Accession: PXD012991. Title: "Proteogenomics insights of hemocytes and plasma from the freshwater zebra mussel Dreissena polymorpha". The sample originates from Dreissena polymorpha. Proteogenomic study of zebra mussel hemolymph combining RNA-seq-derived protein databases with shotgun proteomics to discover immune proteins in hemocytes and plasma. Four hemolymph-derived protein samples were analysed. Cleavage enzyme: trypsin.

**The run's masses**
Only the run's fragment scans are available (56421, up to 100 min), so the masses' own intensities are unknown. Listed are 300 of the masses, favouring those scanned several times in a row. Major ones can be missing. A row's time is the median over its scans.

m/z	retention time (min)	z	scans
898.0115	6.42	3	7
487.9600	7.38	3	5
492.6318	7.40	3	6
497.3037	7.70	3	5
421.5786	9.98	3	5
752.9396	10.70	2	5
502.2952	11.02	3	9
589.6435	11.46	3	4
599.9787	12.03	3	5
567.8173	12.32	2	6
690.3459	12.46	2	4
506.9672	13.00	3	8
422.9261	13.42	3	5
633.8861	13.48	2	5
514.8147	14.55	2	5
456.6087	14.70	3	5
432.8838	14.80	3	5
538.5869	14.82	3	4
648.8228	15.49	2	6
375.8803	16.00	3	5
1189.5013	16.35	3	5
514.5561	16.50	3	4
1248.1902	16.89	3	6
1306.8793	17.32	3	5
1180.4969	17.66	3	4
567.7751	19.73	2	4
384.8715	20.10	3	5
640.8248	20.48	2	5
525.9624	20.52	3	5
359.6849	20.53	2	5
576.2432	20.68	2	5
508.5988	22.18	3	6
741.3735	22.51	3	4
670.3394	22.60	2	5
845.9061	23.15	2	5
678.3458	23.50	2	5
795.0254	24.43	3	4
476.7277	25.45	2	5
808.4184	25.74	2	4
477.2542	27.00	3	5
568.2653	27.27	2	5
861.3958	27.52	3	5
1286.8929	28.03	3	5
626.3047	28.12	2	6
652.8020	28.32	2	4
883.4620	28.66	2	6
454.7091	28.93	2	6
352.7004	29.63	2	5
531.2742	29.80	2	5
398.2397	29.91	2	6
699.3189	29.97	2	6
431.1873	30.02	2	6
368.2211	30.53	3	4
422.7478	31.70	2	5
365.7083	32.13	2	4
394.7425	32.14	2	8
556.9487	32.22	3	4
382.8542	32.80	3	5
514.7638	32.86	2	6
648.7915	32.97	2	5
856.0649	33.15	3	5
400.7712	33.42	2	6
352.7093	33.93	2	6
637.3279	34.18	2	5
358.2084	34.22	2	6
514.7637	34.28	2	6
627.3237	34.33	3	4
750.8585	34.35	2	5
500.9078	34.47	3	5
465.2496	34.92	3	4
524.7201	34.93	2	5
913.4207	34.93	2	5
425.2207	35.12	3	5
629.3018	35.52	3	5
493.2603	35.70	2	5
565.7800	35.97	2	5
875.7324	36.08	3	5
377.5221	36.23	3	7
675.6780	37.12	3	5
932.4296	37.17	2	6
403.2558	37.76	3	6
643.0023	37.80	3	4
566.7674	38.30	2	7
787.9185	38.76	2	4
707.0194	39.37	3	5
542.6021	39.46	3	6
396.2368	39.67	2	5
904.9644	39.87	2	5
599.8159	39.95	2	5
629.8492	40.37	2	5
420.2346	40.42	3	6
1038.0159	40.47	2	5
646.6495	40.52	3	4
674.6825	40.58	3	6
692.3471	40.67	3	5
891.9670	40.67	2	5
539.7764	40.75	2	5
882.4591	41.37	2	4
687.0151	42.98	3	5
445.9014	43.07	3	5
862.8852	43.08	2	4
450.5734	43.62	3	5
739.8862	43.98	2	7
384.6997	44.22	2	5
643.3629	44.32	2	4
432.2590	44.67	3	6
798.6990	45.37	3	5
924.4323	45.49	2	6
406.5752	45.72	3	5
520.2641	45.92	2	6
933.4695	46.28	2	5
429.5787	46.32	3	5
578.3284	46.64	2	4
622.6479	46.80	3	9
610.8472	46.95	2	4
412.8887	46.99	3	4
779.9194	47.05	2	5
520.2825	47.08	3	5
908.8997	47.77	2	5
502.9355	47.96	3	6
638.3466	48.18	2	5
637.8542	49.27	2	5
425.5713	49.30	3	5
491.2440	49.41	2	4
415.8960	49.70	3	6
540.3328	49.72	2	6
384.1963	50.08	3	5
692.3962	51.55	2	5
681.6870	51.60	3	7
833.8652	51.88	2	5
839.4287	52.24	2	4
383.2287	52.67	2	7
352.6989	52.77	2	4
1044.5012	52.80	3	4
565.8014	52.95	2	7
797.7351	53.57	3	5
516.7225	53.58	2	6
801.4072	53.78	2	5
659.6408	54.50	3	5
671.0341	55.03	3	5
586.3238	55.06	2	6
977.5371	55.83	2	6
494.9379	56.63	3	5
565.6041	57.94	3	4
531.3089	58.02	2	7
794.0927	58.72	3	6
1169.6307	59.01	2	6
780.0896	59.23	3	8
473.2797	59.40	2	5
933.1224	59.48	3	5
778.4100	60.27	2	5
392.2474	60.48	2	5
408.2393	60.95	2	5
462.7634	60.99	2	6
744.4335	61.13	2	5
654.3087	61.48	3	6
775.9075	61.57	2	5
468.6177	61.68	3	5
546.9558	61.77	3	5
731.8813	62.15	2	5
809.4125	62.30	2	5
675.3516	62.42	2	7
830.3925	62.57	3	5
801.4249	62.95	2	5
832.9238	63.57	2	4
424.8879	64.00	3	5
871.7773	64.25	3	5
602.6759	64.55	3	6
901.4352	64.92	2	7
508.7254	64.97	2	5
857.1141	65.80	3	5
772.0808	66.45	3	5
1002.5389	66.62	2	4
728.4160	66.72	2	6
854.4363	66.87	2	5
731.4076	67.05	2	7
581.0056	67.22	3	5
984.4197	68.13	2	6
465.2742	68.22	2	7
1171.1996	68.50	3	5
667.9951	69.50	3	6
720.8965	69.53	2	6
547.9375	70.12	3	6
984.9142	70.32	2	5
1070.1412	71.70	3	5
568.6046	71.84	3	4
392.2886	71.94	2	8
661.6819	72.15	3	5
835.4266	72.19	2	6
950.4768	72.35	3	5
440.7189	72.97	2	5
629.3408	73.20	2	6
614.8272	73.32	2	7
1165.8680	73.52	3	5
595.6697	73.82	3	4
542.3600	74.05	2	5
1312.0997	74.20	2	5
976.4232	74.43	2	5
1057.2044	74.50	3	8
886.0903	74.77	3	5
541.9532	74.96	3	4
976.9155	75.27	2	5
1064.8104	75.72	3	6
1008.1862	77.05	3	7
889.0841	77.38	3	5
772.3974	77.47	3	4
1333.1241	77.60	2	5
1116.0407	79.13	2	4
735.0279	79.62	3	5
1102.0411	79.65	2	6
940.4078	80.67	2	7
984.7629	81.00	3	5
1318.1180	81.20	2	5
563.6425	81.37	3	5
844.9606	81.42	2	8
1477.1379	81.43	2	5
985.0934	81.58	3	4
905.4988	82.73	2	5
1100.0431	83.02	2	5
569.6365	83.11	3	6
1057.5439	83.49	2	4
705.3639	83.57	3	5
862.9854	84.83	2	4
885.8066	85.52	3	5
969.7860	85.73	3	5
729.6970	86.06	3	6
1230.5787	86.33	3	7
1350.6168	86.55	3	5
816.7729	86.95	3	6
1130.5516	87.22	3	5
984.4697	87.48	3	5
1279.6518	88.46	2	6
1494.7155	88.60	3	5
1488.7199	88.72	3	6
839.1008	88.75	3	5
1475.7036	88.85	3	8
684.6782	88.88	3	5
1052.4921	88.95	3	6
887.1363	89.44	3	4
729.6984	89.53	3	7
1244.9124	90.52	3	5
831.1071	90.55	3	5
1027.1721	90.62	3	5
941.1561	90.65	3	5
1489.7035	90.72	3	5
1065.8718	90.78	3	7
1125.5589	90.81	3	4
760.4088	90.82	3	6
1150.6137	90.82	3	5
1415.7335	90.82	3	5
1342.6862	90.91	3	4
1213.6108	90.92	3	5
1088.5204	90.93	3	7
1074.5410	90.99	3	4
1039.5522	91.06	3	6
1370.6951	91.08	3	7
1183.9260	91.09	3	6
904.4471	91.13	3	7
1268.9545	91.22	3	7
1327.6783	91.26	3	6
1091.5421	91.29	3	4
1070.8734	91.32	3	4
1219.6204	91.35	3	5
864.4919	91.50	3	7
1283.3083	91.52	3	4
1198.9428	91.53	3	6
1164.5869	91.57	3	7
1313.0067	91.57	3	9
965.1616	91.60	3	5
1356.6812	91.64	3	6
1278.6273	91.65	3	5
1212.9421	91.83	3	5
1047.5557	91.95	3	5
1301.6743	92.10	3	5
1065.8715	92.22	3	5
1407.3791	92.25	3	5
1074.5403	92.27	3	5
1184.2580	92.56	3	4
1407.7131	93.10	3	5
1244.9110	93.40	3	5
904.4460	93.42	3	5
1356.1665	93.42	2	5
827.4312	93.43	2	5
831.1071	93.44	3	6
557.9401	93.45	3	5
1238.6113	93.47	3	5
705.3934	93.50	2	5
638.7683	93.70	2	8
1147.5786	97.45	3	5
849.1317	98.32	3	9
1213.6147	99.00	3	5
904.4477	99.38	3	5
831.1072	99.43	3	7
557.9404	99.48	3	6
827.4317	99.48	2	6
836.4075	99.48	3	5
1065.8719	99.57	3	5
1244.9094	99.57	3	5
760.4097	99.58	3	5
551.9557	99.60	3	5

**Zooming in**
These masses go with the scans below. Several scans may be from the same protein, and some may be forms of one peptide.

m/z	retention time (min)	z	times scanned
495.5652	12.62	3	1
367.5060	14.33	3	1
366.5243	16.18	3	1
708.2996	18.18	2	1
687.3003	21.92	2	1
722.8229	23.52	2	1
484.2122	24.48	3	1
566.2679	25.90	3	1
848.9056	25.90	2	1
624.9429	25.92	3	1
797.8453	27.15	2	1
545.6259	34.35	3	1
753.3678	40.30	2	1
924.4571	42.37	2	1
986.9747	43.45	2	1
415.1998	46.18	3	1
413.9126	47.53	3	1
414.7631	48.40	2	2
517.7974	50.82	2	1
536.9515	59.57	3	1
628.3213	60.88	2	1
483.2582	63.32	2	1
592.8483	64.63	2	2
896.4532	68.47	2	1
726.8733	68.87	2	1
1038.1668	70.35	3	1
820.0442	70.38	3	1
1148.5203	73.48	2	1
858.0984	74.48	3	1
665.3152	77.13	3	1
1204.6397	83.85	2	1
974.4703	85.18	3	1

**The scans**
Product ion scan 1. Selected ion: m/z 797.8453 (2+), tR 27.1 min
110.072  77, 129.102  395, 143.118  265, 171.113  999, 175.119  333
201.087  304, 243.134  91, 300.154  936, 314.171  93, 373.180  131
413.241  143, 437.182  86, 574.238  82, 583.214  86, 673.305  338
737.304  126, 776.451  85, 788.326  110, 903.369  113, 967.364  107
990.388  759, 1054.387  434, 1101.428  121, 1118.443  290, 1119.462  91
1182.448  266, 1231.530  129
Suggested sequence: VAELQSDDYHM[+15.9949]DR - 0.99
From: Golgi apparatus protein 1 (DPMN_176565, A0A9D4E750)
Assignments: [(175.119, "y1"), (437.182, "y3"), (574.238, "y4"), (737.304, "y5"), (967.364, "y7"), (1054.387, "y8"), (1182.448, "y9"), (171.113, "b2"), (300.154, "b3"), (413.241, "b4"), (373.180, "y3-64"), (673.305, "y5-64"), (990.388, "y8-64"), (1118.443, "y9-64"), (583.214, "y9-17^2+"), (1231.530, "y10-64"), (143.118, "a2"), (201.087, "int. AE"), (243.134, "int. EL"), (314.171, "int. AEL"), (110.072, "Imm-H")]

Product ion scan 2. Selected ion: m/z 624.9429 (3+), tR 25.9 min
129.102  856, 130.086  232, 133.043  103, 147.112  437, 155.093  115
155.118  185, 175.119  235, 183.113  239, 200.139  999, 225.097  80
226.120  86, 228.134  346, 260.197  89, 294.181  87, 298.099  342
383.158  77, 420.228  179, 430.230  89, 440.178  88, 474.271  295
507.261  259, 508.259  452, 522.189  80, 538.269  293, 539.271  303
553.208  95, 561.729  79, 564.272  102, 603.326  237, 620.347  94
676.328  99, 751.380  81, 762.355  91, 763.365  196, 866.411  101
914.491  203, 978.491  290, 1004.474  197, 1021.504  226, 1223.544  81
Suggested sequence: HC[+57.0215]SHKDNQDMLSC[+57.0215]LK - 0.99
From: Golgi apparatus protein 1 (DPMN_176565, A0A9D4E750)
Assignments: [(147.112, "y1"), (260.197, "y2"), (420.228, "y3"), (507.261, "y4"), (620.347, "y5"), (751.380, "y6"), (866.411, "y7"), (1223.544, "y10"), (676.328, "y11^2+"), (298.099, "b2"), (522.189, "b4"), (383.158, "b6^2+"), (440.178, "b7^2+"), (561.729, "b9^2+"), (129.102, "y1-18"), (130.086, "y1-17"), (603.326, "y5-17"), (553.208, "b9-17^2+"), (133.043, "Imm-C(cam)")]

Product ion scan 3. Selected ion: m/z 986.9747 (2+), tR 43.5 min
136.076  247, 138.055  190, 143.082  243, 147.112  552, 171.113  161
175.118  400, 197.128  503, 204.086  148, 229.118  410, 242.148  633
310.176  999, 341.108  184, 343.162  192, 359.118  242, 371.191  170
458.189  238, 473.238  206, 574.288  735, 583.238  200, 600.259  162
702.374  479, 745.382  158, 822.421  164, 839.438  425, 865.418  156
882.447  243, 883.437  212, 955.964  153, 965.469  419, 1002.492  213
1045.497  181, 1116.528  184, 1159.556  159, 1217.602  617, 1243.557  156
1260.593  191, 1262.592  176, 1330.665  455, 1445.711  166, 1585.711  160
Suggested sequence: AAVENDLTNYHK[+43.0058]TYYK - 0.85
From: F-actin-capping protein subunit alpha (DPMN_121042, A0A9D4GM09)
Assignments: [(147.112, "y1"), (310.176, "y2"), (473.238, "y3"), (574.288, "y4"), (745.382, "y5"), (882.447, "y6"), (1045.497, "y7"), (1159.556, "y8"), (1260.593, "y9"), (143.082, "b2"), (242.148, "b3"), (371.191, "b4"), (600.259, "b6"), (865.418, "y6-17"), (1243.557, "y9-17"), (1585.711, "y12-17"), (583.238, "b6-17"), (171.113, "int. AV"), (229.118, "int. VE"), (341.108, "int. END-18"), (343.162, "int. VEN"), (359.118, "int. END"), (458.189, "int. VEND"), (136.076, "Imm-Y")]

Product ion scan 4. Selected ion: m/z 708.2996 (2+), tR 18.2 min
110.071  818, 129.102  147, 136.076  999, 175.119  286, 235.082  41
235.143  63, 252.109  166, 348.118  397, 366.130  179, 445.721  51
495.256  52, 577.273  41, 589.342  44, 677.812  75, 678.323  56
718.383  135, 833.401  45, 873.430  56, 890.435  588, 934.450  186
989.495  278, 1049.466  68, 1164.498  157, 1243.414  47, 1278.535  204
Suggested sequence: HNDDGQATEC[+57.0215]LR - 0.99
From: Golgi apparatus protein 1 (DPMN_176565, A0A9D4E750)
Assignments: [(175.119, "y1"), (577.273, "y4"), (678.323, "y5"), (934.450, "y8"), (1049.466, "y9"), (1164.498, "y10"), (1278.535, "y11"), (252.109, "b2"), (235.082, "b2-17"), (110.071, "Imm-H")]

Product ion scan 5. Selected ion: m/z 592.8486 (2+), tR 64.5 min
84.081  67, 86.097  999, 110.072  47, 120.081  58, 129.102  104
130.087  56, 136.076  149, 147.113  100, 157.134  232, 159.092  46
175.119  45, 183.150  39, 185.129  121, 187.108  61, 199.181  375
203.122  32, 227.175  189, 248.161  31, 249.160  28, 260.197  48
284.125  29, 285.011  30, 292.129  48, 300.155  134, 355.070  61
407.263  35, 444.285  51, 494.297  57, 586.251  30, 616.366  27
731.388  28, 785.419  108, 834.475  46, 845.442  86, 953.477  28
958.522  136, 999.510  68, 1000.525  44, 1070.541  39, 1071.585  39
Suggested sequence: ILLNDDQLLK - 0.99
From: F-actin-capping protein subunit alpha (DPMN_121042, A0A9D4GM09)
Assignments: [(147.113, "y1"), (260.197, "y2"), (616.366, "y5"), (731.388, "y6"), (845.442, "y7"), (958.522, "y8"), (227.175, "b2"), (129.102, "y1-18"), (130.087, "y1-17"), (199.181, "a2"), (84.081, "Imm-K-17"), (86.097, "Imm-L/I")]

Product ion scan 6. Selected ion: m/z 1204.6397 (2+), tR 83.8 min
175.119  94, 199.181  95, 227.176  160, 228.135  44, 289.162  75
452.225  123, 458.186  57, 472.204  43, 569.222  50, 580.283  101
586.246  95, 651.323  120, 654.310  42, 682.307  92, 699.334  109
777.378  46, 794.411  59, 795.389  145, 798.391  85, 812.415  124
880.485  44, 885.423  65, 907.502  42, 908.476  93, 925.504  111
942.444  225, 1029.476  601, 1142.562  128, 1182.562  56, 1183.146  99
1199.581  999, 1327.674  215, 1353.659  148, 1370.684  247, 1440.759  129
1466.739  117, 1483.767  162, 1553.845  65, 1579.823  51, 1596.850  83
Against scan 5, this peptide measures about 1223.58 Da heavier. The peaks in common include that scan's b2. Shifted by that mass: that scan's y1 to 1370.684 (y12 here), y2 to 1483.767 (y13 here).
Suggested sequence: ILLNDDQLLK[+43.0058]GISGSFAQYNR - 0.90
From: F-actin-capping protein subunit alpha (DPMN_121042, A0A9D4GM09)
Assignments: [(175.119, "y1"), (289.162, "y2"), (452.225, "y3"), (580.283, "y4"), (651.323, "y5"), (798.391, "y6"), (885.423, "y7"), (942.444, "y8"), (1029.476, "y9"), (1142.562, "y10"), (1199.581, "y11"), (1370.684, "y12"), (1483.767, "y13"), (1596.850, "y14"), (227.176, "b2"), (812.415, "b7"), (925.504, "b8"), (1182.562, "y11-17"), (1353.659, "y12-17"), (1466.739, "y13-17"), (1579.823, "y14-17"), (794.411, "b7-18"), (795.389, "b7-17"), (908.476, "b8-17"), (199.181, "a2"), (228.135, "int. LN"), (458.186, "int. LNDD"), (472.204, "int. DDQL")]

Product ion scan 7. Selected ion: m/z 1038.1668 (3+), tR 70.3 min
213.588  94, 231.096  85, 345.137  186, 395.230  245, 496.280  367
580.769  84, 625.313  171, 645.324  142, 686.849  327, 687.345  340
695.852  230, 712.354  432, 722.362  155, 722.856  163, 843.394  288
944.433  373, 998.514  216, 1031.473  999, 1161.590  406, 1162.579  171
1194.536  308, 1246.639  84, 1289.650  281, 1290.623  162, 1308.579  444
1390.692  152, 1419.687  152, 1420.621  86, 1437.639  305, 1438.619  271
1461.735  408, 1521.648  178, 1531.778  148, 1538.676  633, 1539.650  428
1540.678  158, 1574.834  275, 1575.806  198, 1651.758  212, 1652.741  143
Suggested sequence: LVEK[+43.0058]AEREYQTAITENYSTMSETTFK - 0.90
From: F-actin-capping protein subunit alpha (DPMN_121042, A0A9D4GM09)
Assignments: [(395.230, "y3"), (496.280, "y4"), (625.313, "y5"), (712.354, "y6"), (843.394, "y7"), (944.433, "y8"), (1031.473, "y9"), (1194.536, "y10"), (1308.579, "y11"), (1437.639, "y12"), (1538.676, "y13"), (1651.758, "y14"), (998.514, "b8"), (1161.590, "b9"), (1289.650, "b10"), (645.324, "b10^2+"), (1390.692, "b11"), (695.852, "b11^2+"), (1461.735, "b12"), (1574.834, "b13"), (1420.621, "y12-17"), (1521.648, "y13-17"), (686.849, "b11-18^2+"), (687.345, "b11-17^2+"), (722.362, "b12-18^2+"), (722.856, "b12-17^2+"), (231.096, "int. TE")]

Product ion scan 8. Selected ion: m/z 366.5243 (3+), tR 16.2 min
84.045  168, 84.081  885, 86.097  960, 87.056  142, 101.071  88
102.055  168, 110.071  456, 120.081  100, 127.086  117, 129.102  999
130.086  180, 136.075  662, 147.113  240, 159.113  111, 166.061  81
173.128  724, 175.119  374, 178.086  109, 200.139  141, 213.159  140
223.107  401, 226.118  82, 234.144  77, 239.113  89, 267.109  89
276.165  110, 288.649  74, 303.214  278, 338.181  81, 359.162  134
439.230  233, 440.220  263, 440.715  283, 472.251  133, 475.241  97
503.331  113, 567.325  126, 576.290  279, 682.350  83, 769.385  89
Suggested sequence: SLQSDKYTR - 0.99
From: G protein-coupled receptor kinase (DPMN_008200, A0A9D4MVN8)
Assignments: [(175.119, "y1"), (276.165, "y2"), (439.230, "y3"), (567.325, "y4"), (682.350, "y5"), (769.385, "y6"), (440.220, "y7-18^2+"), (440.715, "y7-17^2+"), (173.128, "a2"), (84.045, "Imm-Q-17"), (84.081, "Imm-K-17"), (86.097, "Imm-L/I"), (101.071, "Imm-Q"), (136.075, "Imm-Y")]

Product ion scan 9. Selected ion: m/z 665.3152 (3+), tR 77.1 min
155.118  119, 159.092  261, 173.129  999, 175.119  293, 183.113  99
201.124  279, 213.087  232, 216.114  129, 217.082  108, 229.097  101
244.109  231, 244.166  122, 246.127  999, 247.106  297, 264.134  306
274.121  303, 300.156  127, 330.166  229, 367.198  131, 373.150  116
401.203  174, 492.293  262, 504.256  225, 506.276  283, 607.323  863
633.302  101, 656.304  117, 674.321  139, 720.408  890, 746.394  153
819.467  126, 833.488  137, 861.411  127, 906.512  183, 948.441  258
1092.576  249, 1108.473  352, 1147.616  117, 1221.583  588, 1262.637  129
Suggested sequence: C[+57.0215]LTDLAVLC[+57.0215]SDLEHYGK - 0.99
From: Golgi apparatus protein 1 (DPMN_176565, A0A9D4E750)
Assignments: [(367.198, "y3"), (504.256, "y4"), (633.302, "y5"), (861.411, "y7"), (948.441, "y8"), (1108.473, "y9"), (274.121, "b2"), (674.321, "b6"), (656.304, "b6-18"), (246.127, "a2"), (300.156, "int. DLA"), (330.166, "int. LTD"), (401.203, "int. TDLA")]

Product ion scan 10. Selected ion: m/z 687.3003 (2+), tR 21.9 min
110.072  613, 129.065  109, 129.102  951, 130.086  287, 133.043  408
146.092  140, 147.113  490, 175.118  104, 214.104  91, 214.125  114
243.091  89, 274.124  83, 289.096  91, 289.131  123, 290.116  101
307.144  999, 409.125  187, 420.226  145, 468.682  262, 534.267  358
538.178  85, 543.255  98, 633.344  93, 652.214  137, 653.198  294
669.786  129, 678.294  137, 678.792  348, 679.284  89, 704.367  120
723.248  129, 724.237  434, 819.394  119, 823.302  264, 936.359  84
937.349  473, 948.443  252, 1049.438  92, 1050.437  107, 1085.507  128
Suggested sequence: QC[+57.0215]HEDAVNLC[+57.0215]K - 0.99
From: Golgi apparatus protein 1 (DPMN_176565, A0A9D4E750)
Assignments: [(147.113, "y1"), (307.144, "y2"), (420.226, "y3"), (534.267, "y4"), (633.344, "y5"), (704.367, "y6"), (819.394, "y7"), (948.443, "y8"), (1085.507, "y9"), (543.255, "y9^2+"), (289.096, "b2"), (129.102, "y1-18"), (130.086, "y1-17"), (289.131, "y2-18"), (290.116, "y2-17"), (409.125, "b3-17"), (538.178, "b4-17"), (652.214, "b5-18"), (653.198, "b5-17"), (723.248, "b6-18"), (724.237, "b6-17"), (823.302, "b7-17"), (936.359, "b8-18"), (937.349, "b8-17"), (468.682, "b8-18^2+"), (1049.438, "b9-18"), (1050.437, "b9-17"), (678.294, "precursor-18^2+"), (678.792, "precursor-17^2+"), (110.072, "Imm-H"), (133.043, "Imm-C(cam)")]

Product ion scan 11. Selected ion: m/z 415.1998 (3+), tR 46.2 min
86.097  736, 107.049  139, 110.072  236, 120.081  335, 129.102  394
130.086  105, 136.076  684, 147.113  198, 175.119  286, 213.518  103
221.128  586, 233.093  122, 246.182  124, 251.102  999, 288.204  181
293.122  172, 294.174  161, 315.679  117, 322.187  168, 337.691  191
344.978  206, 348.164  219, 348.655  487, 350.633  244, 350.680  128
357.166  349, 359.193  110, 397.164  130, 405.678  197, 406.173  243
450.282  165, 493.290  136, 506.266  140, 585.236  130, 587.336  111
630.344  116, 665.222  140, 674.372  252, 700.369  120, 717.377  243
Suggested sequence: DYTFSHK[+43.0058]FR - 0.85
From: Golgi apparatus protein 1 (DPMN_176565, A0A9D4E750)
Assignments: [(175.119, "y1"), (322.187, "y2"), (493.290, "y3"), (630.344, "y4"), (315.679, "y4^2+"), (717.377, "y5"), (359.193, "y5^2+"), (350.680, "y5-17^2+"), (251.102, "a2"), (110.072, "Imm-H"), (120.081, "Imm-F"), (136.076, "Imm-Y")]

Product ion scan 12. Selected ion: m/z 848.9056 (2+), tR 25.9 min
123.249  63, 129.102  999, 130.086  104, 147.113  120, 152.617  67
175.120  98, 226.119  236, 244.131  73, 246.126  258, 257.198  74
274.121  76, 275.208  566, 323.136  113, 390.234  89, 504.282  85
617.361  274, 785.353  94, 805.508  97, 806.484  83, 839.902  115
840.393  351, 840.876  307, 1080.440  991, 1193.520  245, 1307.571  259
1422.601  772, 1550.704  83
Suggested sequence: C[+57.0215]LQDRYEDINDKK - 0.99
From: Golgi apparatus protein 1 (DPMN_176565, A0A9D4E750)
Assignments: [(147.113, "y1"), (275.208, "y2"), (390.234, "y3"), (504.282, "y4"), (617.361, "y5"), (274.121, "b2"), (1080.440, "b8"), (1193.520, "b9"), (1307.571, "b10"), (1422.601, "b11"), (1550.704, "b12"), (129.102, "y1-18"), (130.086, "y1-17"), (257.198, "y2-18"), (246.126, "a2"), (839.902, "precursor-18^2+"), (840.393, "precursor-17^2+"), (244.131, "int. DK")]

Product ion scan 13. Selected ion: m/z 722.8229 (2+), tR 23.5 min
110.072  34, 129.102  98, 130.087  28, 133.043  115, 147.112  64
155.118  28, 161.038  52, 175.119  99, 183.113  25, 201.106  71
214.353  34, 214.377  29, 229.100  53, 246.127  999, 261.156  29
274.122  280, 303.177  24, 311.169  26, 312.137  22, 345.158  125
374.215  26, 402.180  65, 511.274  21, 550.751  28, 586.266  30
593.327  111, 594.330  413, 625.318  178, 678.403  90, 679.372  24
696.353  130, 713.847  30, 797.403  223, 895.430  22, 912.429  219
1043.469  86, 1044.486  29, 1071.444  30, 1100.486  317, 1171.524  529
Suggested sequence: C[+57.0215]IAGMDTAGGHAQR - 0.99
From: Golgi apparatus protein 1 (DPMN_176565, A0A9D4E750)
Assignments: [(175.119, "y1"), (303.177, "y2"), (374.215, "y3"), (511.274, "y4"), (625.318, "y6"), (696.353, "y7"), (797.403, "y8"), (912.429, "y9"), (1043.469, "y10"), (1100.486, "y11"), (550.751, "y11^2+"), (1171.524, "y12"), (586.266, "y12^2+"), (274.122, "b2"), (345.158, "b3"), (402.180, "b4"), (1071.444, "b11"), (133.043, "a1"), (246.127, "a2"), (110.072, "Imm-H")]

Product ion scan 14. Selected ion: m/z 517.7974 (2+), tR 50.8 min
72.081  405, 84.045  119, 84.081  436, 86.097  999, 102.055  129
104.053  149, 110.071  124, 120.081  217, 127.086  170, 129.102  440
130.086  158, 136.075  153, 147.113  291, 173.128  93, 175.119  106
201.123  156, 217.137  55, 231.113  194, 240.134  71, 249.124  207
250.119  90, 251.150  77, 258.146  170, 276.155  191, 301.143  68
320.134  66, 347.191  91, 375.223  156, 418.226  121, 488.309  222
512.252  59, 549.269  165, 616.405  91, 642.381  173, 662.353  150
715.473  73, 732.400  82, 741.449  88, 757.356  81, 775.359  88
Suggested sequence: not identified

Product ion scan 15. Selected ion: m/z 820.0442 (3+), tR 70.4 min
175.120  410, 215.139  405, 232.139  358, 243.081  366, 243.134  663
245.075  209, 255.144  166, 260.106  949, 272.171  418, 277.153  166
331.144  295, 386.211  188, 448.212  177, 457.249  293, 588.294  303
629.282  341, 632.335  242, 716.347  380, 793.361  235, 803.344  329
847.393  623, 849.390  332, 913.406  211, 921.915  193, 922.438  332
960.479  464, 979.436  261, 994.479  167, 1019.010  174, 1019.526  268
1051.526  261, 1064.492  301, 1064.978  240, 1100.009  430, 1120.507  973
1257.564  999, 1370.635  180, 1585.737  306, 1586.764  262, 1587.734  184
Suggested sequence: MQAGLDEQGGTIHC[+57.0215]LMQMANPR - 0.99
From: Golgi apparatus protein 1 (DPMN_176565, A0A9D4E750)
Assignments: [(175.120, "y1"), (272.171, "y2"), (386.211, "y3"), (457.249, "y4"), (588.294, "y5"), (716.347, "y6"), (847.393, "y7"), (960.479, "y8"), (1120.507, "y9"), (1257.564, "y10"), (629.282, "y10^2+"), (1370.635, "y11"), (1585.737, "y14"), (793.361, "y14^2+"), (921.915, "y16^2+"), (979.436, "y17^2+"), (1064.492, "y19^2+"), (1100.009, "y20^2+"), (260.106, "b2"), (331.144, "b3"), (255.144, "y2-17"), (913.406, "y16-17^2+"), (243.081, "b2-17"), (215.139, "int. TI"), (245.075, "int. DE")]

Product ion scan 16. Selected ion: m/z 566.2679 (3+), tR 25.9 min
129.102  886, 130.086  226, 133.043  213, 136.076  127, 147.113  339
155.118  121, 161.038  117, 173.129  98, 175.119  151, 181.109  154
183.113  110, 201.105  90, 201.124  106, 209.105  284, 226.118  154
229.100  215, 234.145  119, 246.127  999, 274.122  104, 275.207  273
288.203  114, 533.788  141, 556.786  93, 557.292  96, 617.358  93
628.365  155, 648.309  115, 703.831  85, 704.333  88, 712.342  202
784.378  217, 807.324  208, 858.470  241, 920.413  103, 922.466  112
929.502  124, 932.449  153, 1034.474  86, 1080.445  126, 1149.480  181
Same neutral mass as scan 12, at another charge and at about the same time. Shared peaks include scan 12's b2, b8, y1, y2 and y5.
Suggested sequence: C[+57.0215]LQDRYEDINDKK - 0.90
From: Golgi apparatus protein 1 (DPMN_176565, A0A9D4E750)
Assignments: [(147.113, "y1"), (275.207, "y2"), (617.358, "y5"), (648.309, "y10^2+"), (712.342, "y11^2+"), (274.122, "b2"), (1080.445, "b8"), (129.102, "y1-18"), (130.086, "y1-17"), (703.831, "y11-17^2+"), (133.043, "a1"), (246.127, "a2"), (136.076, "Imm-Y"), (704.333, "y11-17^2+ isotope")]

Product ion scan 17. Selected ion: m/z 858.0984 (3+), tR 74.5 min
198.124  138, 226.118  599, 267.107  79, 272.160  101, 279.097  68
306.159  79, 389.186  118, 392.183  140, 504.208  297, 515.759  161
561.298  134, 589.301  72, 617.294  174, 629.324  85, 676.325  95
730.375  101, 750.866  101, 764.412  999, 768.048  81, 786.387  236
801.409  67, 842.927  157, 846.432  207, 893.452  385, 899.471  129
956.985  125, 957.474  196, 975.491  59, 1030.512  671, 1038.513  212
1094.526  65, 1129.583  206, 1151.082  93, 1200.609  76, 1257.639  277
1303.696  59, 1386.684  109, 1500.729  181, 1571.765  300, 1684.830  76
Suggested sequence: GITPQYDLIANEGAVHEPTFIMR - 0.99
From: DRBM domain-containing protein (DPMN_064715, A0A9D4CCQ2)
Assignments: [(306.159, "y2"), (764.412, "y6"), (893.452, "y7"), (1030.512, "y8"), (515.759, "y8^2+"), (1129.583, "y9"), (1200.609, "y10"), (1257.639, "y11"), (629.324, "y11^2+"), (1386.684, "y12"), (1500.729, "y13"), (750.866, "y13^2+"), (1571.765, "y14"), (786.387, "y14^2+"), (1684.830, "y15"), (842.927, "y15^2+"), (899.471, "y16^2+"), (956.985, "y17^2+"), (1038.513, "y18^2+"), (272.160, "b3"), (198.124, "int. PQ-28"), (226.118, "int. PQ"), (267.107, "int. HE"), (279.097, "int. YD"), (392.183, "int. YDL"), (504.208, "int. PQYD"), (617.294, "int. PQYDL"), (730.375, "int. PQYDLI")]

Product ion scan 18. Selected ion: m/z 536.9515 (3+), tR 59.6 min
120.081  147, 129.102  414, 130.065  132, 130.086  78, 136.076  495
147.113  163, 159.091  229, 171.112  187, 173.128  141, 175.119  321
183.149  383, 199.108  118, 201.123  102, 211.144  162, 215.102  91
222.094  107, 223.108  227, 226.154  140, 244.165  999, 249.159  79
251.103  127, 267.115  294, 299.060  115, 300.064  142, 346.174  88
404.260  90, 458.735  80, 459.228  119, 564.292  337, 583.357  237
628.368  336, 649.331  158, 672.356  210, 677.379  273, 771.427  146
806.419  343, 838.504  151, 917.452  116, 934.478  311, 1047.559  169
Suggested sequence: TPISYLQELC[+57.0215]TKR - 0.99
From: DRBM domain-containing protein (DPMN_064715, A0A9D4CCQ2)
Assignments: [(175.119, "y1"), (404.260, "y3"), (564.292, "y4"), (677.379, "y5"), (806.419, "y6"), (934.478, "y7"), (1047.559, "y8"), (649.331, "y10^2+"), (199.108, "b2"), (917.452, "y7-17"), (458.735, "y7-18^2+"), (459.228, "y7-17^2+"), (171.112, "a2"), (136.076, "Imm-Y")]

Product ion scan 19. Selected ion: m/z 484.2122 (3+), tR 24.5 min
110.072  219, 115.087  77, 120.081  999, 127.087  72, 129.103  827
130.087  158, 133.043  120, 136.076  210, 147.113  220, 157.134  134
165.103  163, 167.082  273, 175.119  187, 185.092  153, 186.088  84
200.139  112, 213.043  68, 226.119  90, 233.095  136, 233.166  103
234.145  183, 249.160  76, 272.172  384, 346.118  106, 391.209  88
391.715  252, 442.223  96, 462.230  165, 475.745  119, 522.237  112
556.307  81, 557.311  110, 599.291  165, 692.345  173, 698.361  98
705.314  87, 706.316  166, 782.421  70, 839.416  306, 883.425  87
Suggested sequence: EMFC[+57.0215]GQVHSGNGK - 0.99
From: Golgi apparatus protein 1 (DPMN_176565, A0A9D4E750)
Assignments: [(147.113, "y1"), (462.230, "y5"), (599.291, "y6"), (698.361, "y7"), (442.223, "y9^2+"), (522.237, "y10^2+"), (129.103, "y1-18"), (130.087, "y1-17"), (233.095, "a2"), (346.118, "int. C[+57.0215]GQ"), (110.072, "Imm-H"), (120.081, "Imm-F"), (133.043, "Imm-C(cam)")]

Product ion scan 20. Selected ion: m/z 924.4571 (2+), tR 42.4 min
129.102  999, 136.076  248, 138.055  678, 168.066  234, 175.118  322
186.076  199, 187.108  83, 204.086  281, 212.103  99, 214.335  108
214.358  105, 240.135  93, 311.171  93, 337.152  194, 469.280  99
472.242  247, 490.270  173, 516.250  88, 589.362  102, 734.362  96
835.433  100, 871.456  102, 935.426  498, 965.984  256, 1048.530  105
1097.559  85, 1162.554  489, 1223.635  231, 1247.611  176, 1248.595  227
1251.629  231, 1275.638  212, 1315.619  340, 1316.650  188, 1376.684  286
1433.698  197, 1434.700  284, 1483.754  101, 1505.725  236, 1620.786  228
Suggested sequence: DVKETINISNEQQMAK - 0.90
From: F-actin-capping protein subunit alpha (DPMN_121042, A0A9D4GM09)
Assignments: [(935.426, "y8"), (1162.554, "y10"), (1275.638, "y11"), (1376.684, "y12"), (1505.725, "y13"), (472.242, "b4"), (129.102, "y1-18"), (516.250, "y9-17^2+"), (1097.559, "b10-17"), (187.108, "a2")]

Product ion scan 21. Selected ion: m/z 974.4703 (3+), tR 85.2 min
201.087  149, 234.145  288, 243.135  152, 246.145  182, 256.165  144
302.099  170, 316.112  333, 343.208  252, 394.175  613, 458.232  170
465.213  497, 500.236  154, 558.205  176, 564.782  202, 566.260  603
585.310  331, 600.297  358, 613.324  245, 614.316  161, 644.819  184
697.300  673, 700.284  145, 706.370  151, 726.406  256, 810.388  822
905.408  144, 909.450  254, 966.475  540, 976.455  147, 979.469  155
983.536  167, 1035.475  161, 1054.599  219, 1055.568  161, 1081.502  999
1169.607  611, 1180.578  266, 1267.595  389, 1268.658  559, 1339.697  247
Suggested sequence: AALEDLLKEADVAEDASVDGVLMTAC[+57.0215]SK - 0.90
From: Golgi apparatus protein 1 (DPMN_176565, A0A9D4E750)
Assignments: [(234.145, "y2"), (394.175, "y3"), (465.213, "y4"), (566.260, "y5"), (697.300, "y6"), (810.388, "y7"), (909.450, "y8"), (966.475, "y9"), (1081.502, "y10"), (1180.578, "y11"), (1267.595, "y12"), (256.165, "b3"), (500.236, "b5"), (613.324, "b6"), (726.406, "b7"), (983.536, "b9"), (1169.607, "b11"), (585.310, "b11^2+"), (1268.658, "b12"), (1339.697, "b13"), (201.087, "int. EA"), (243.135, "int. LE"), (316.112, "int. EAD")]

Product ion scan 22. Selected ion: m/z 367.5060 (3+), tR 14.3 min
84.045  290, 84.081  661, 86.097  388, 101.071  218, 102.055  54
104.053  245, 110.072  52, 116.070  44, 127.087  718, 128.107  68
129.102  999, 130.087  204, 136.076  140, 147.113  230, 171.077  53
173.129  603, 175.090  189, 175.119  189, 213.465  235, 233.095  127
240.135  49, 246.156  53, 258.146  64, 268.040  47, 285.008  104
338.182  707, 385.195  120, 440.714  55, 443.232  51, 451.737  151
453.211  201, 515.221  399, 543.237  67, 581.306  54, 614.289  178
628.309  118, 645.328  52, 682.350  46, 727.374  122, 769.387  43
Suggested sequence: AMESTKDYR - 0.99
From: Golgi apparatus protein 1 (DPMN_176565, A0A9D4E750)
Assignments: [(175.119, "y1"), (338.182, "y2"), (453.211, "y3"), (581.306, "y4"), (682.350, "y5"), (769.387, "y6"), (385.195, "y6^2+"), (440.714, "y7-18^2+"), (175.090, "a2"), (84.045, "Imm-E-18"), (84.081, "Imm-K-17"), (102.055, "Imm-E"), (104.053, "Imm-M"), (136.076, "Imm-Y")]

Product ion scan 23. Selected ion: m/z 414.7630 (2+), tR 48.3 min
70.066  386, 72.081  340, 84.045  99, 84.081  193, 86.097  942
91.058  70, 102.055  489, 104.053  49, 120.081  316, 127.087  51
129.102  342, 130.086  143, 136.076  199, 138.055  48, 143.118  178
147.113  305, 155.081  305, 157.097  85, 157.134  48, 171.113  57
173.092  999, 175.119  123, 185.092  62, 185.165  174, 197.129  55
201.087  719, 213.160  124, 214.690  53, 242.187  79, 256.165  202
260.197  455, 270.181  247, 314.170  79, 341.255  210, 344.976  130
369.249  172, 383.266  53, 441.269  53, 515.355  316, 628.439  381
Suggested sequence: AELVGVLK - 0.98
From: F-actin-capping protein subunit alpha (DPMN_121042, A0A9D4GM09)
Assignments: [(147.113, "y1"), (260.197, "y2"), (515.355, "y5"), (628.439, "y6"), (201.087, "b2"), (314.170, "b3"), (129.102, "y1-18"), (130.086, "y1-17"), (242.187, "y2-18"), (341.255, "y3-18"), (173.092, "a2"), (157.097, "int. VG"), (185.165, "int. LV-28"), (213.160, "int. LV"), (256.165, "int. VGV"), (270.181, "int. LVG"), (369.249, "int. LVGV"), (72.081, "Imm-V"), (84.045, "Imm-E-18"), (84.081, "Imm-K-17"), (86.097, "Imm-L/I"), (102.055, "Imm-E")]

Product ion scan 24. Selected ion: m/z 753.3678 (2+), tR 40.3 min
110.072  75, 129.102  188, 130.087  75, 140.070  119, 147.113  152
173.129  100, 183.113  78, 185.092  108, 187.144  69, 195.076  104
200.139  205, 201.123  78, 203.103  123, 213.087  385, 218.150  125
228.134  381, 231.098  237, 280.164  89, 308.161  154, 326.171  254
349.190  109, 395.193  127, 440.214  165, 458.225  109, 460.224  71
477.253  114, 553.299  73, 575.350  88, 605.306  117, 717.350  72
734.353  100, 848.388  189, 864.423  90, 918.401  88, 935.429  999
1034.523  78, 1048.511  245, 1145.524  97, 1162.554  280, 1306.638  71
Suggested sequence: ETINISNEQQMAK - 0.99
From: F-actin-capping protein subunit alpha (DPMN_121042, A0A9D4GM09)
Assignments: [(147.113, "y1"), (218.150, "y2"), (349.190, "y3"), (477.253, "y4"), (605.306, "y5"), (734.353, "y6"), (848.388, "y7"), (935.429, "y8"), (1048.511, "y9"), (1162.554, "y10"), (231.098, "b2"), (458.225, "b4"), (129.102, "y1-18"), (130.087, "y1-17"), (200.139, "y2-18"), (201.123, "y2-17"), (460.224, "y4-17"), (918.401, "y8-17"), (1145.524, "y10-17"), (213.087, "b2-18"), (326.171, "b3-18"), (440.214, "b4-18"), (553.299, "b5-18"), (203.103, "a2"), (228.134, "int. IN")]
Likely interfering peptide: TVSGQVAFSETQPR (2+), giving y6 717.350, y7 864.423, y9 1034.523, y12 1306.638

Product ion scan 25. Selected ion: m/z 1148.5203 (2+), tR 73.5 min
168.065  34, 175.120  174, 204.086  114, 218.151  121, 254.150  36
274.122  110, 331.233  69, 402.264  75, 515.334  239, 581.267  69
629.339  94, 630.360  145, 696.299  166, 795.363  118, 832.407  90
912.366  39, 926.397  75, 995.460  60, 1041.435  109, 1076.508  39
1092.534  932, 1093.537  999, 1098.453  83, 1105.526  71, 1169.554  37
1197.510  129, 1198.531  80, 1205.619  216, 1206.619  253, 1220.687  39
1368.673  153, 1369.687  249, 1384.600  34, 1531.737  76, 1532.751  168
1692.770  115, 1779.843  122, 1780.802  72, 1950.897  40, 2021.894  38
Suggested sequence: LC[+57.0215]AGNSC[+57.0215]YYLPYSDDLGAVR via the M+2 peak - 0.95
From: Uncharacterized protein (DPMN_088610, A0A9D4KUV9)
Assignments: [(175.120, "y1"), (515.334, "y5"), (630.360, "y6"), (832.407, "y8"), (995.460, "y9"), (1092.534, "y10"), (1205.619, "y11"), (1368.673, "y12"), (1531.737, "y13"), (274.122, "b2"), (1093.537, "y10 isotope"), (1206.619, "y11 isotope"), (1369.687, "y12 isotope"), (1532.751, "y13 isotope")]

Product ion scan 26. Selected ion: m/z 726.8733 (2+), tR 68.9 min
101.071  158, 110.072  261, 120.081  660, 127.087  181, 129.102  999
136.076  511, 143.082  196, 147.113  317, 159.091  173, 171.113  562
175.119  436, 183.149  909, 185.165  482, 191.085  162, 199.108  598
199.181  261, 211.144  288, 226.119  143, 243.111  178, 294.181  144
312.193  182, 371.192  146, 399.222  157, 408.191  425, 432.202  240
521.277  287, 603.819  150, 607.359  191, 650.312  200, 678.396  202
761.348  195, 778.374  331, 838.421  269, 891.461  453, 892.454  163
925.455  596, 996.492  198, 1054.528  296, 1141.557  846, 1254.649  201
Against scan 18, this peptide measures about 156.10 Da lighter. Recurring here: scan 18's b2. Moved by the same mass: that scan's y4 to 408.191 (y3 here), y5 to 521.277 (y4 here), y6 to 650.312 (y5 here), y7 to 778.374 (y6 here), y8 to 891.461 (y7 here).
Suggested sequence: TPISYLQELC[+57.0215]TK - 0.99
From: DRBM domain-containing protein (DPMN_064715, A0A9D4CCQ2)
Assignments: [(147.113, "y1"), (408.191, "y3"), (521.277, "y4"), (650.312, "y5"), (778.374, "y6"), (891.461, "y7"), (1054.528, "y8"), (1141.557, "y9"), (1254.649, "y10"), (199.108, "b2"), (312.193, "b3"), (399.222, "b4"), (129.102, "y1-18"), (761.348, "y6-17"), (294.181, "b3-18"), (171.113, "a2"), (183.149, "int. PI-28"), (211.144, "int. PI"), (371.192, "int. LQE"), (101.071, "Imm-Q"), (136.076, "Imm-Y")]

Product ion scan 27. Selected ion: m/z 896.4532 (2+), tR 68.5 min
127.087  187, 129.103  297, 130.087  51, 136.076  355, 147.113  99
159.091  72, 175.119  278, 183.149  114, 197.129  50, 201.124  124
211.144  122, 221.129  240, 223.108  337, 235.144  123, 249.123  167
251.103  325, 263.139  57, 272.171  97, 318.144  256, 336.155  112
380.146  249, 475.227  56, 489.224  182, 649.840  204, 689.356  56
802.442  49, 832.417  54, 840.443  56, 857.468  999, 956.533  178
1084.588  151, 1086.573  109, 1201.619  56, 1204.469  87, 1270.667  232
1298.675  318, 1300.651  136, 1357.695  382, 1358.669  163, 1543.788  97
Suggested sequence: TFSVSGEQVPLQC[+57.0215]LAR - 0.99
From: Nucleoporin Nup43 (DPMN_180980, A0A9D4DCZ1)
Assignments: [(175.119, "y1"), (857.468, "y7"), (956.533, "y8"), (1084.588, "y9"), (1270.667, "y11"), (1357.695, "y12"), (1543.788, "y14"), (249.123, "b2"), (336.155, "b3"), (840.443, "y7-17"), (318.144, "b3-18"), (221.129, "a2"), (183.149, "int. PL-28"), (197.129, "int. VP"), (211.144, "int. PL")]

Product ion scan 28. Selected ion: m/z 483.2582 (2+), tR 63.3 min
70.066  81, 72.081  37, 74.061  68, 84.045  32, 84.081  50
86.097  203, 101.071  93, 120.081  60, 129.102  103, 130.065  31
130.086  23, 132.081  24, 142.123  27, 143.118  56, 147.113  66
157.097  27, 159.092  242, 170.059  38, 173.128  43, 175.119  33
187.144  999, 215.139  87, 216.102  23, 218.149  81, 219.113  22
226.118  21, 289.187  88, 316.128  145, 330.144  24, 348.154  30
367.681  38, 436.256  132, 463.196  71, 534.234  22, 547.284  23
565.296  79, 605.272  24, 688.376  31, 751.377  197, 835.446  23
Suggested sequence: TLWEFAAK - 0.99
From: Golgi apparatus protein 1 (DPMN_176565, A0A9D4E750)
Assignments: [(147.113, "y1"), (218.149, "y2"), (289.187, "y3"), (436.256, "y4"), (565.296, "y5"), (751.377, "y6"), (215.139, "b2"), (129.102, "y1-18"), (130.086, "y1-17"), (547.284, "y5-18"), (367.681, "y6-17^2+"), (74.061, "a1"), (187.144, "a2"), (219.113, "int. FA"), (316.128, "int. WE"), (330.144, "int. EFA-18"), (348.154, "int. EFA"), (463.196, "int. WEF"), (534.234, "int. WEFA"), (84.045, "Imm-E-18"), (84.081, "Imm-K-17"), (86.097, "Imm-L/I"), (120.081, "Imm-F"), (159.092, "Imm-W")]

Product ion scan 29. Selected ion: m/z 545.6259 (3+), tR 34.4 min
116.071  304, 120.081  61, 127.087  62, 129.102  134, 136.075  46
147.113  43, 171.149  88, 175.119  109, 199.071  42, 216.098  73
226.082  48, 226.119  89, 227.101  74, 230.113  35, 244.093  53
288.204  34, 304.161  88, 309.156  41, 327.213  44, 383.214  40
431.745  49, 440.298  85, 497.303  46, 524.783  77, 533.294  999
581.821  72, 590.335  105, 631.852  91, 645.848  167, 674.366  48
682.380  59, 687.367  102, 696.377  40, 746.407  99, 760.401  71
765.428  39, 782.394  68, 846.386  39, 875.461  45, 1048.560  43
Suggested sequence: RGLLPERQDPQTQP - 0.99
From: Uncharacterized protein (DPMN_088610, A0A9D4KUV9)
Assignments: [(116.071, "y1"), (327.213, "b3"), (440.298, "b4"), (533.294, "b9^2+"), (581.821, "b10^2+"), (645.848, "b11^2+"), (696.377, "b12^2+"), (760.401, "b13^2+"), (226.119, "y2-18"), (227.101, "y2-17"), (1048.560, "b9-17"), (524.783, "b9-17^2+"), (687.367, "b12-18^2+"), (216.098, "int. QD-28"), (230.113, "int. QT"), (244.093, "int. QD")]

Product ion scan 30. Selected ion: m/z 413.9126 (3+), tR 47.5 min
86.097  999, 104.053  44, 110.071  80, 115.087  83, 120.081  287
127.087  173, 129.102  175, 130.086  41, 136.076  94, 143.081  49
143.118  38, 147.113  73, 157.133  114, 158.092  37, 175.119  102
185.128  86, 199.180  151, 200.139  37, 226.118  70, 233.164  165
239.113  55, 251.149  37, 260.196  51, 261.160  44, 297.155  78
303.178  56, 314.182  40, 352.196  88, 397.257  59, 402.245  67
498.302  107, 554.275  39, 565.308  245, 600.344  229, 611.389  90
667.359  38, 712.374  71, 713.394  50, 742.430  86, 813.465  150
Suggested sequence: IAAK[+43.0058]AMLTHIK - 0.85
From: DRBM domain-containing protein (DPMN_064715, A0A9D4CCQ2)
Assignments: [(147.113, "y1"), (260.196, "y2"), (397.257, "y3"), (611.389, "y5"), (813.465, "y7"), (185.128, "b2"), (498.302, "b5"), (742.430, "b7"), (129.102, "y1-18"), (130.086, "y1-17"), (157.133, "a2"), (115.087, "int. AA-28"), (143.081, "int. AA"), (239.113, "int. TH"), (251.149, "int. HI"), (314.182, "int. AAK[+43.0058]"), (352.196, "int. LTH"), (86.097, "Imm-L/I"), (104.053, "Imm-M"), (110.071, "Imm-H")]

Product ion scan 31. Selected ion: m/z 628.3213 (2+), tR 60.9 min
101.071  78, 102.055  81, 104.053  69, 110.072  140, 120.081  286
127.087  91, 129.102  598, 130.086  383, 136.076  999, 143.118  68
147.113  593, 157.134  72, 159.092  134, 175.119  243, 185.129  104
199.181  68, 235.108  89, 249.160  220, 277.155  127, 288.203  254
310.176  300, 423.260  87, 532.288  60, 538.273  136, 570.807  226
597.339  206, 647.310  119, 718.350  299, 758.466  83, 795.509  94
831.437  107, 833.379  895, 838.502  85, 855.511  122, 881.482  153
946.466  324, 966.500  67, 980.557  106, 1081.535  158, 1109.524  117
Suggested sequence: DFRLDADLYK - 0.99
From: Golgi apparatus protein 1 (DPMN_176565, A0A9D4E750)
Assignments: [(147.113, "y1"), (310.176, "y2"), (423.260, "y3"), (570.807, "y9^2+"), (532.288, "b4"), (647.310, "b5"), (718.350, "b6"), (833.379, "b7"), (946.466, "b8"), (1109.524, "b9"), (129.102, "y1-18"), (130.086, "y1-17"), (235.108, "a2"), (1081.535, "a9"), (249.160, "int. LY-28"), (277.155, "int. LY"), (120.081, "Imm-F"), (136.076, "Imm-Y")]

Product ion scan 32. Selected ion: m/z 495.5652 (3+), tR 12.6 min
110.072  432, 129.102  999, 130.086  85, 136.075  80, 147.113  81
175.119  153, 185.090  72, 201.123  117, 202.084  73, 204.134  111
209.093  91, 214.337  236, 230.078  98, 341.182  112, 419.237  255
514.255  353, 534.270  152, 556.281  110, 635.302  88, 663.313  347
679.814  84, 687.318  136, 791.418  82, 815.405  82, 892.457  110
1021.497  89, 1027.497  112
Suggested sequence: LDNDPDKMHSQGK - 0.99
From: Golgi apparatus protein 1 (DPMN_176565, A0A9D4E750)
Assignments: [(147.113, "y1"), (204.134, "y2"), (556.281, "y5"), (687.318, "y6"), (815.405, "y7"), (1027.497, "y9"), (514.255, "y9^2+"), (129.102, "y1-18"), (130.086, "y1-17"), (201.123, "a2"), (341.182, "int. PDK"), (110.072, "Imm-H")]

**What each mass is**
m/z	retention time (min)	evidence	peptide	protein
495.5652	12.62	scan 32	LDNDPDKMHSQGK	Golgi apparatus protein 1 (A0A9D4E750)
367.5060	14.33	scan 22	AMESTKDYR	Golgi apparatus protein 1 (A0A9D4E750)
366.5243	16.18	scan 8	SLQSDKYTR	G protein-coupled receptor kinase (A0A9D4MVN8)
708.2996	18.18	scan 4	HNDDGQATEC[+57.0215]LR	Golgi apparatus protein 1 (A0A9D4E750)
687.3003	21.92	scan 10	QC[+57.0215]HEDAVNLC[+57.0215]K	Golgi apparatus protein 1 (A0A9D4E750)
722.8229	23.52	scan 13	C[+57.0215]IAGMDTAGGHAQR	Golgi apparatus protein 1 (A0A9D4E750)
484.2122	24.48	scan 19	EMFC[+57.0215]GQVHSGNGK	Golgi apparatus protein 1 (A0A9D4E750)
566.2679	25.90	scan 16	C[+57.0215]LQDRYEDINDKK	Golgi apparatus protein 1 (A0A9D4E750)
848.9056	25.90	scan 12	C[+57.0215]LQDRYEDINDKK	Golgi apparatus protein 1 (A0A9D4E750)
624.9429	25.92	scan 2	HC[+57.0215]SHKDNQDMLSC[+57.0215]LK	Golgi apparatus protein 1 (A0A9D4E750)
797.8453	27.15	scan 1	VAELQSDDYHM[+15.9949]DR	Golgi apparatus protein 1 (A0A9D4E750)
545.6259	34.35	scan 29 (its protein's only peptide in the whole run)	RGLLPERQDPQTQP	Uncharacterized protein (A0A9D4KUV9) (rests on one peptide)
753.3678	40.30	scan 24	ETINISNEQQMAK	F-actin-capping protein subunit alpha (A0A9D4GM09)
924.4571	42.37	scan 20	DVKETINISNEQQMAK	F-actin-capping protein subunit alpha (A0A9D4GM09)
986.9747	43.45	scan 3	AAVENDLTNYHK[+43.0058]TYYK	F-actin-capping protein subunit alpha (A0A9D4GM09)
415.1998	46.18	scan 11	DYTFSHK[+43.0058]FR	Golgi apparatus protein 1 (A0A9D4E750)
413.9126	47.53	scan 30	IAAK[+43.0058]AMLTHIK	DRBM domain-containing protein (A0A9D4CCQ2)
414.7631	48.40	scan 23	AELVGVLK	F-actin-capping protein subunit alpha (A0A9D4GM09)
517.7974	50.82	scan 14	unlabelled	-
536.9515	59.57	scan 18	TPISYLQELC[+57.0215]TKR	DRBM domain-containing protein (A0A9D4CCQ2)
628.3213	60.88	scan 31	DFRLDADLYK	Golgi apparatus protein 1 (A0A9D4E750)
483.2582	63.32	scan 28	TLWEFAAK	Golgi apparatus protein 1 (A0A9D4E750)
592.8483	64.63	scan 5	ILLNDDQLLK	F-actin-capping protein subunit alpha (A0A9D4GM09)
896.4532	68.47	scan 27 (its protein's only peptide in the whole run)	TFSVSGEQVPLQC[+57.0215]LAR	Nucleoporin Nup43 (A0A9D4DCZ1) (rests on one peptide)
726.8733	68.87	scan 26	TPISYLQELC[+57.0215]TK	DRBM domain-containing protein (A0A9D4CCQ2)
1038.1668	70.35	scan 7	LVEK[+43.0058]AEREYQTAITENYSTMSETTFK	F-actin-capping protein subunit alpha (A0A9D4GM09)
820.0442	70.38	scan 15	MQAGLDEQGGTIHC[+57.0215]LMQMANPR	Golgi apparatus protein 1 (A0A9D4E750)
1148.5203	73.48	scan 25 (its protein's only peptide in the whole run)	LC[+57.0215]AGNSC[+57.0215]YYLPYSDDLGAVR via the M+2 peak	Uncharacterized protein (A0A9D4KUV9) (rests on one peptide)
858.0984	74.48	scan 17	GITPQYDLIANEGAVHEPTFIMR	DRBM domain-containing protein (A0A9D4CCQ2)
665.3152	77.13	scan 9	C[+57.0215]LTDLAVLC[+57.0215]SDLEHYGK	Golgi apparatus protein 1 (A0A9D4E750)
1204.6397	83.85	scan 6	ILLNDDQLLK[+43.0058]GISGSFAQYNR	F-actin-capping protein subunit alpha (A0A9D4GM09)
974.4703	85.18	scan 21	AALEDLLKEADVAEDASVDGVLMTAC[+57.0215]SK	Golgi apparatus protein 1 (A0A9D4E750)

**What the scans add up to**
- Scans 1, 2, 4, 9, 10, 11, 12, 13, 15, 16, 19, 21, 22, 28, 31 and 32: 15 peptides of Golgi apparatus protein 1 (DPMN_176565, A0A9D4E750). These scans cover residues 105-117, 141-153, 164-176, 228-241, 297-318, 344-371, 416-436, 527-543, 549-561, 639-647, 728-739, 780-794, 814-822 and 1021-1028 of its 1083 residues.
- Scans 3, 5, 6, 7, 20, 23 and 24: 7 peptides of F-actin-capping protein subunit alpha (DPMN_121042, A0A9D4GM09). These scans cover residues 36-56, 119-134, 185-192, 210-225 and 230-255 of its 288 residues.
- Scans 17, 18, 26 and 30: 4 peptides of DRBM domain-containing protein (DPMN_064715, A0A9D4CCQ2). These scans cover residues 9-44 and 161-171 of its 323 residues.
- Scans 25 and 29: 2 peptides of Uncharacterized protein (DPMN_088610, A0A9D4KUV9). These scans cover residues 23-42 and 146-159 of its 159 residues.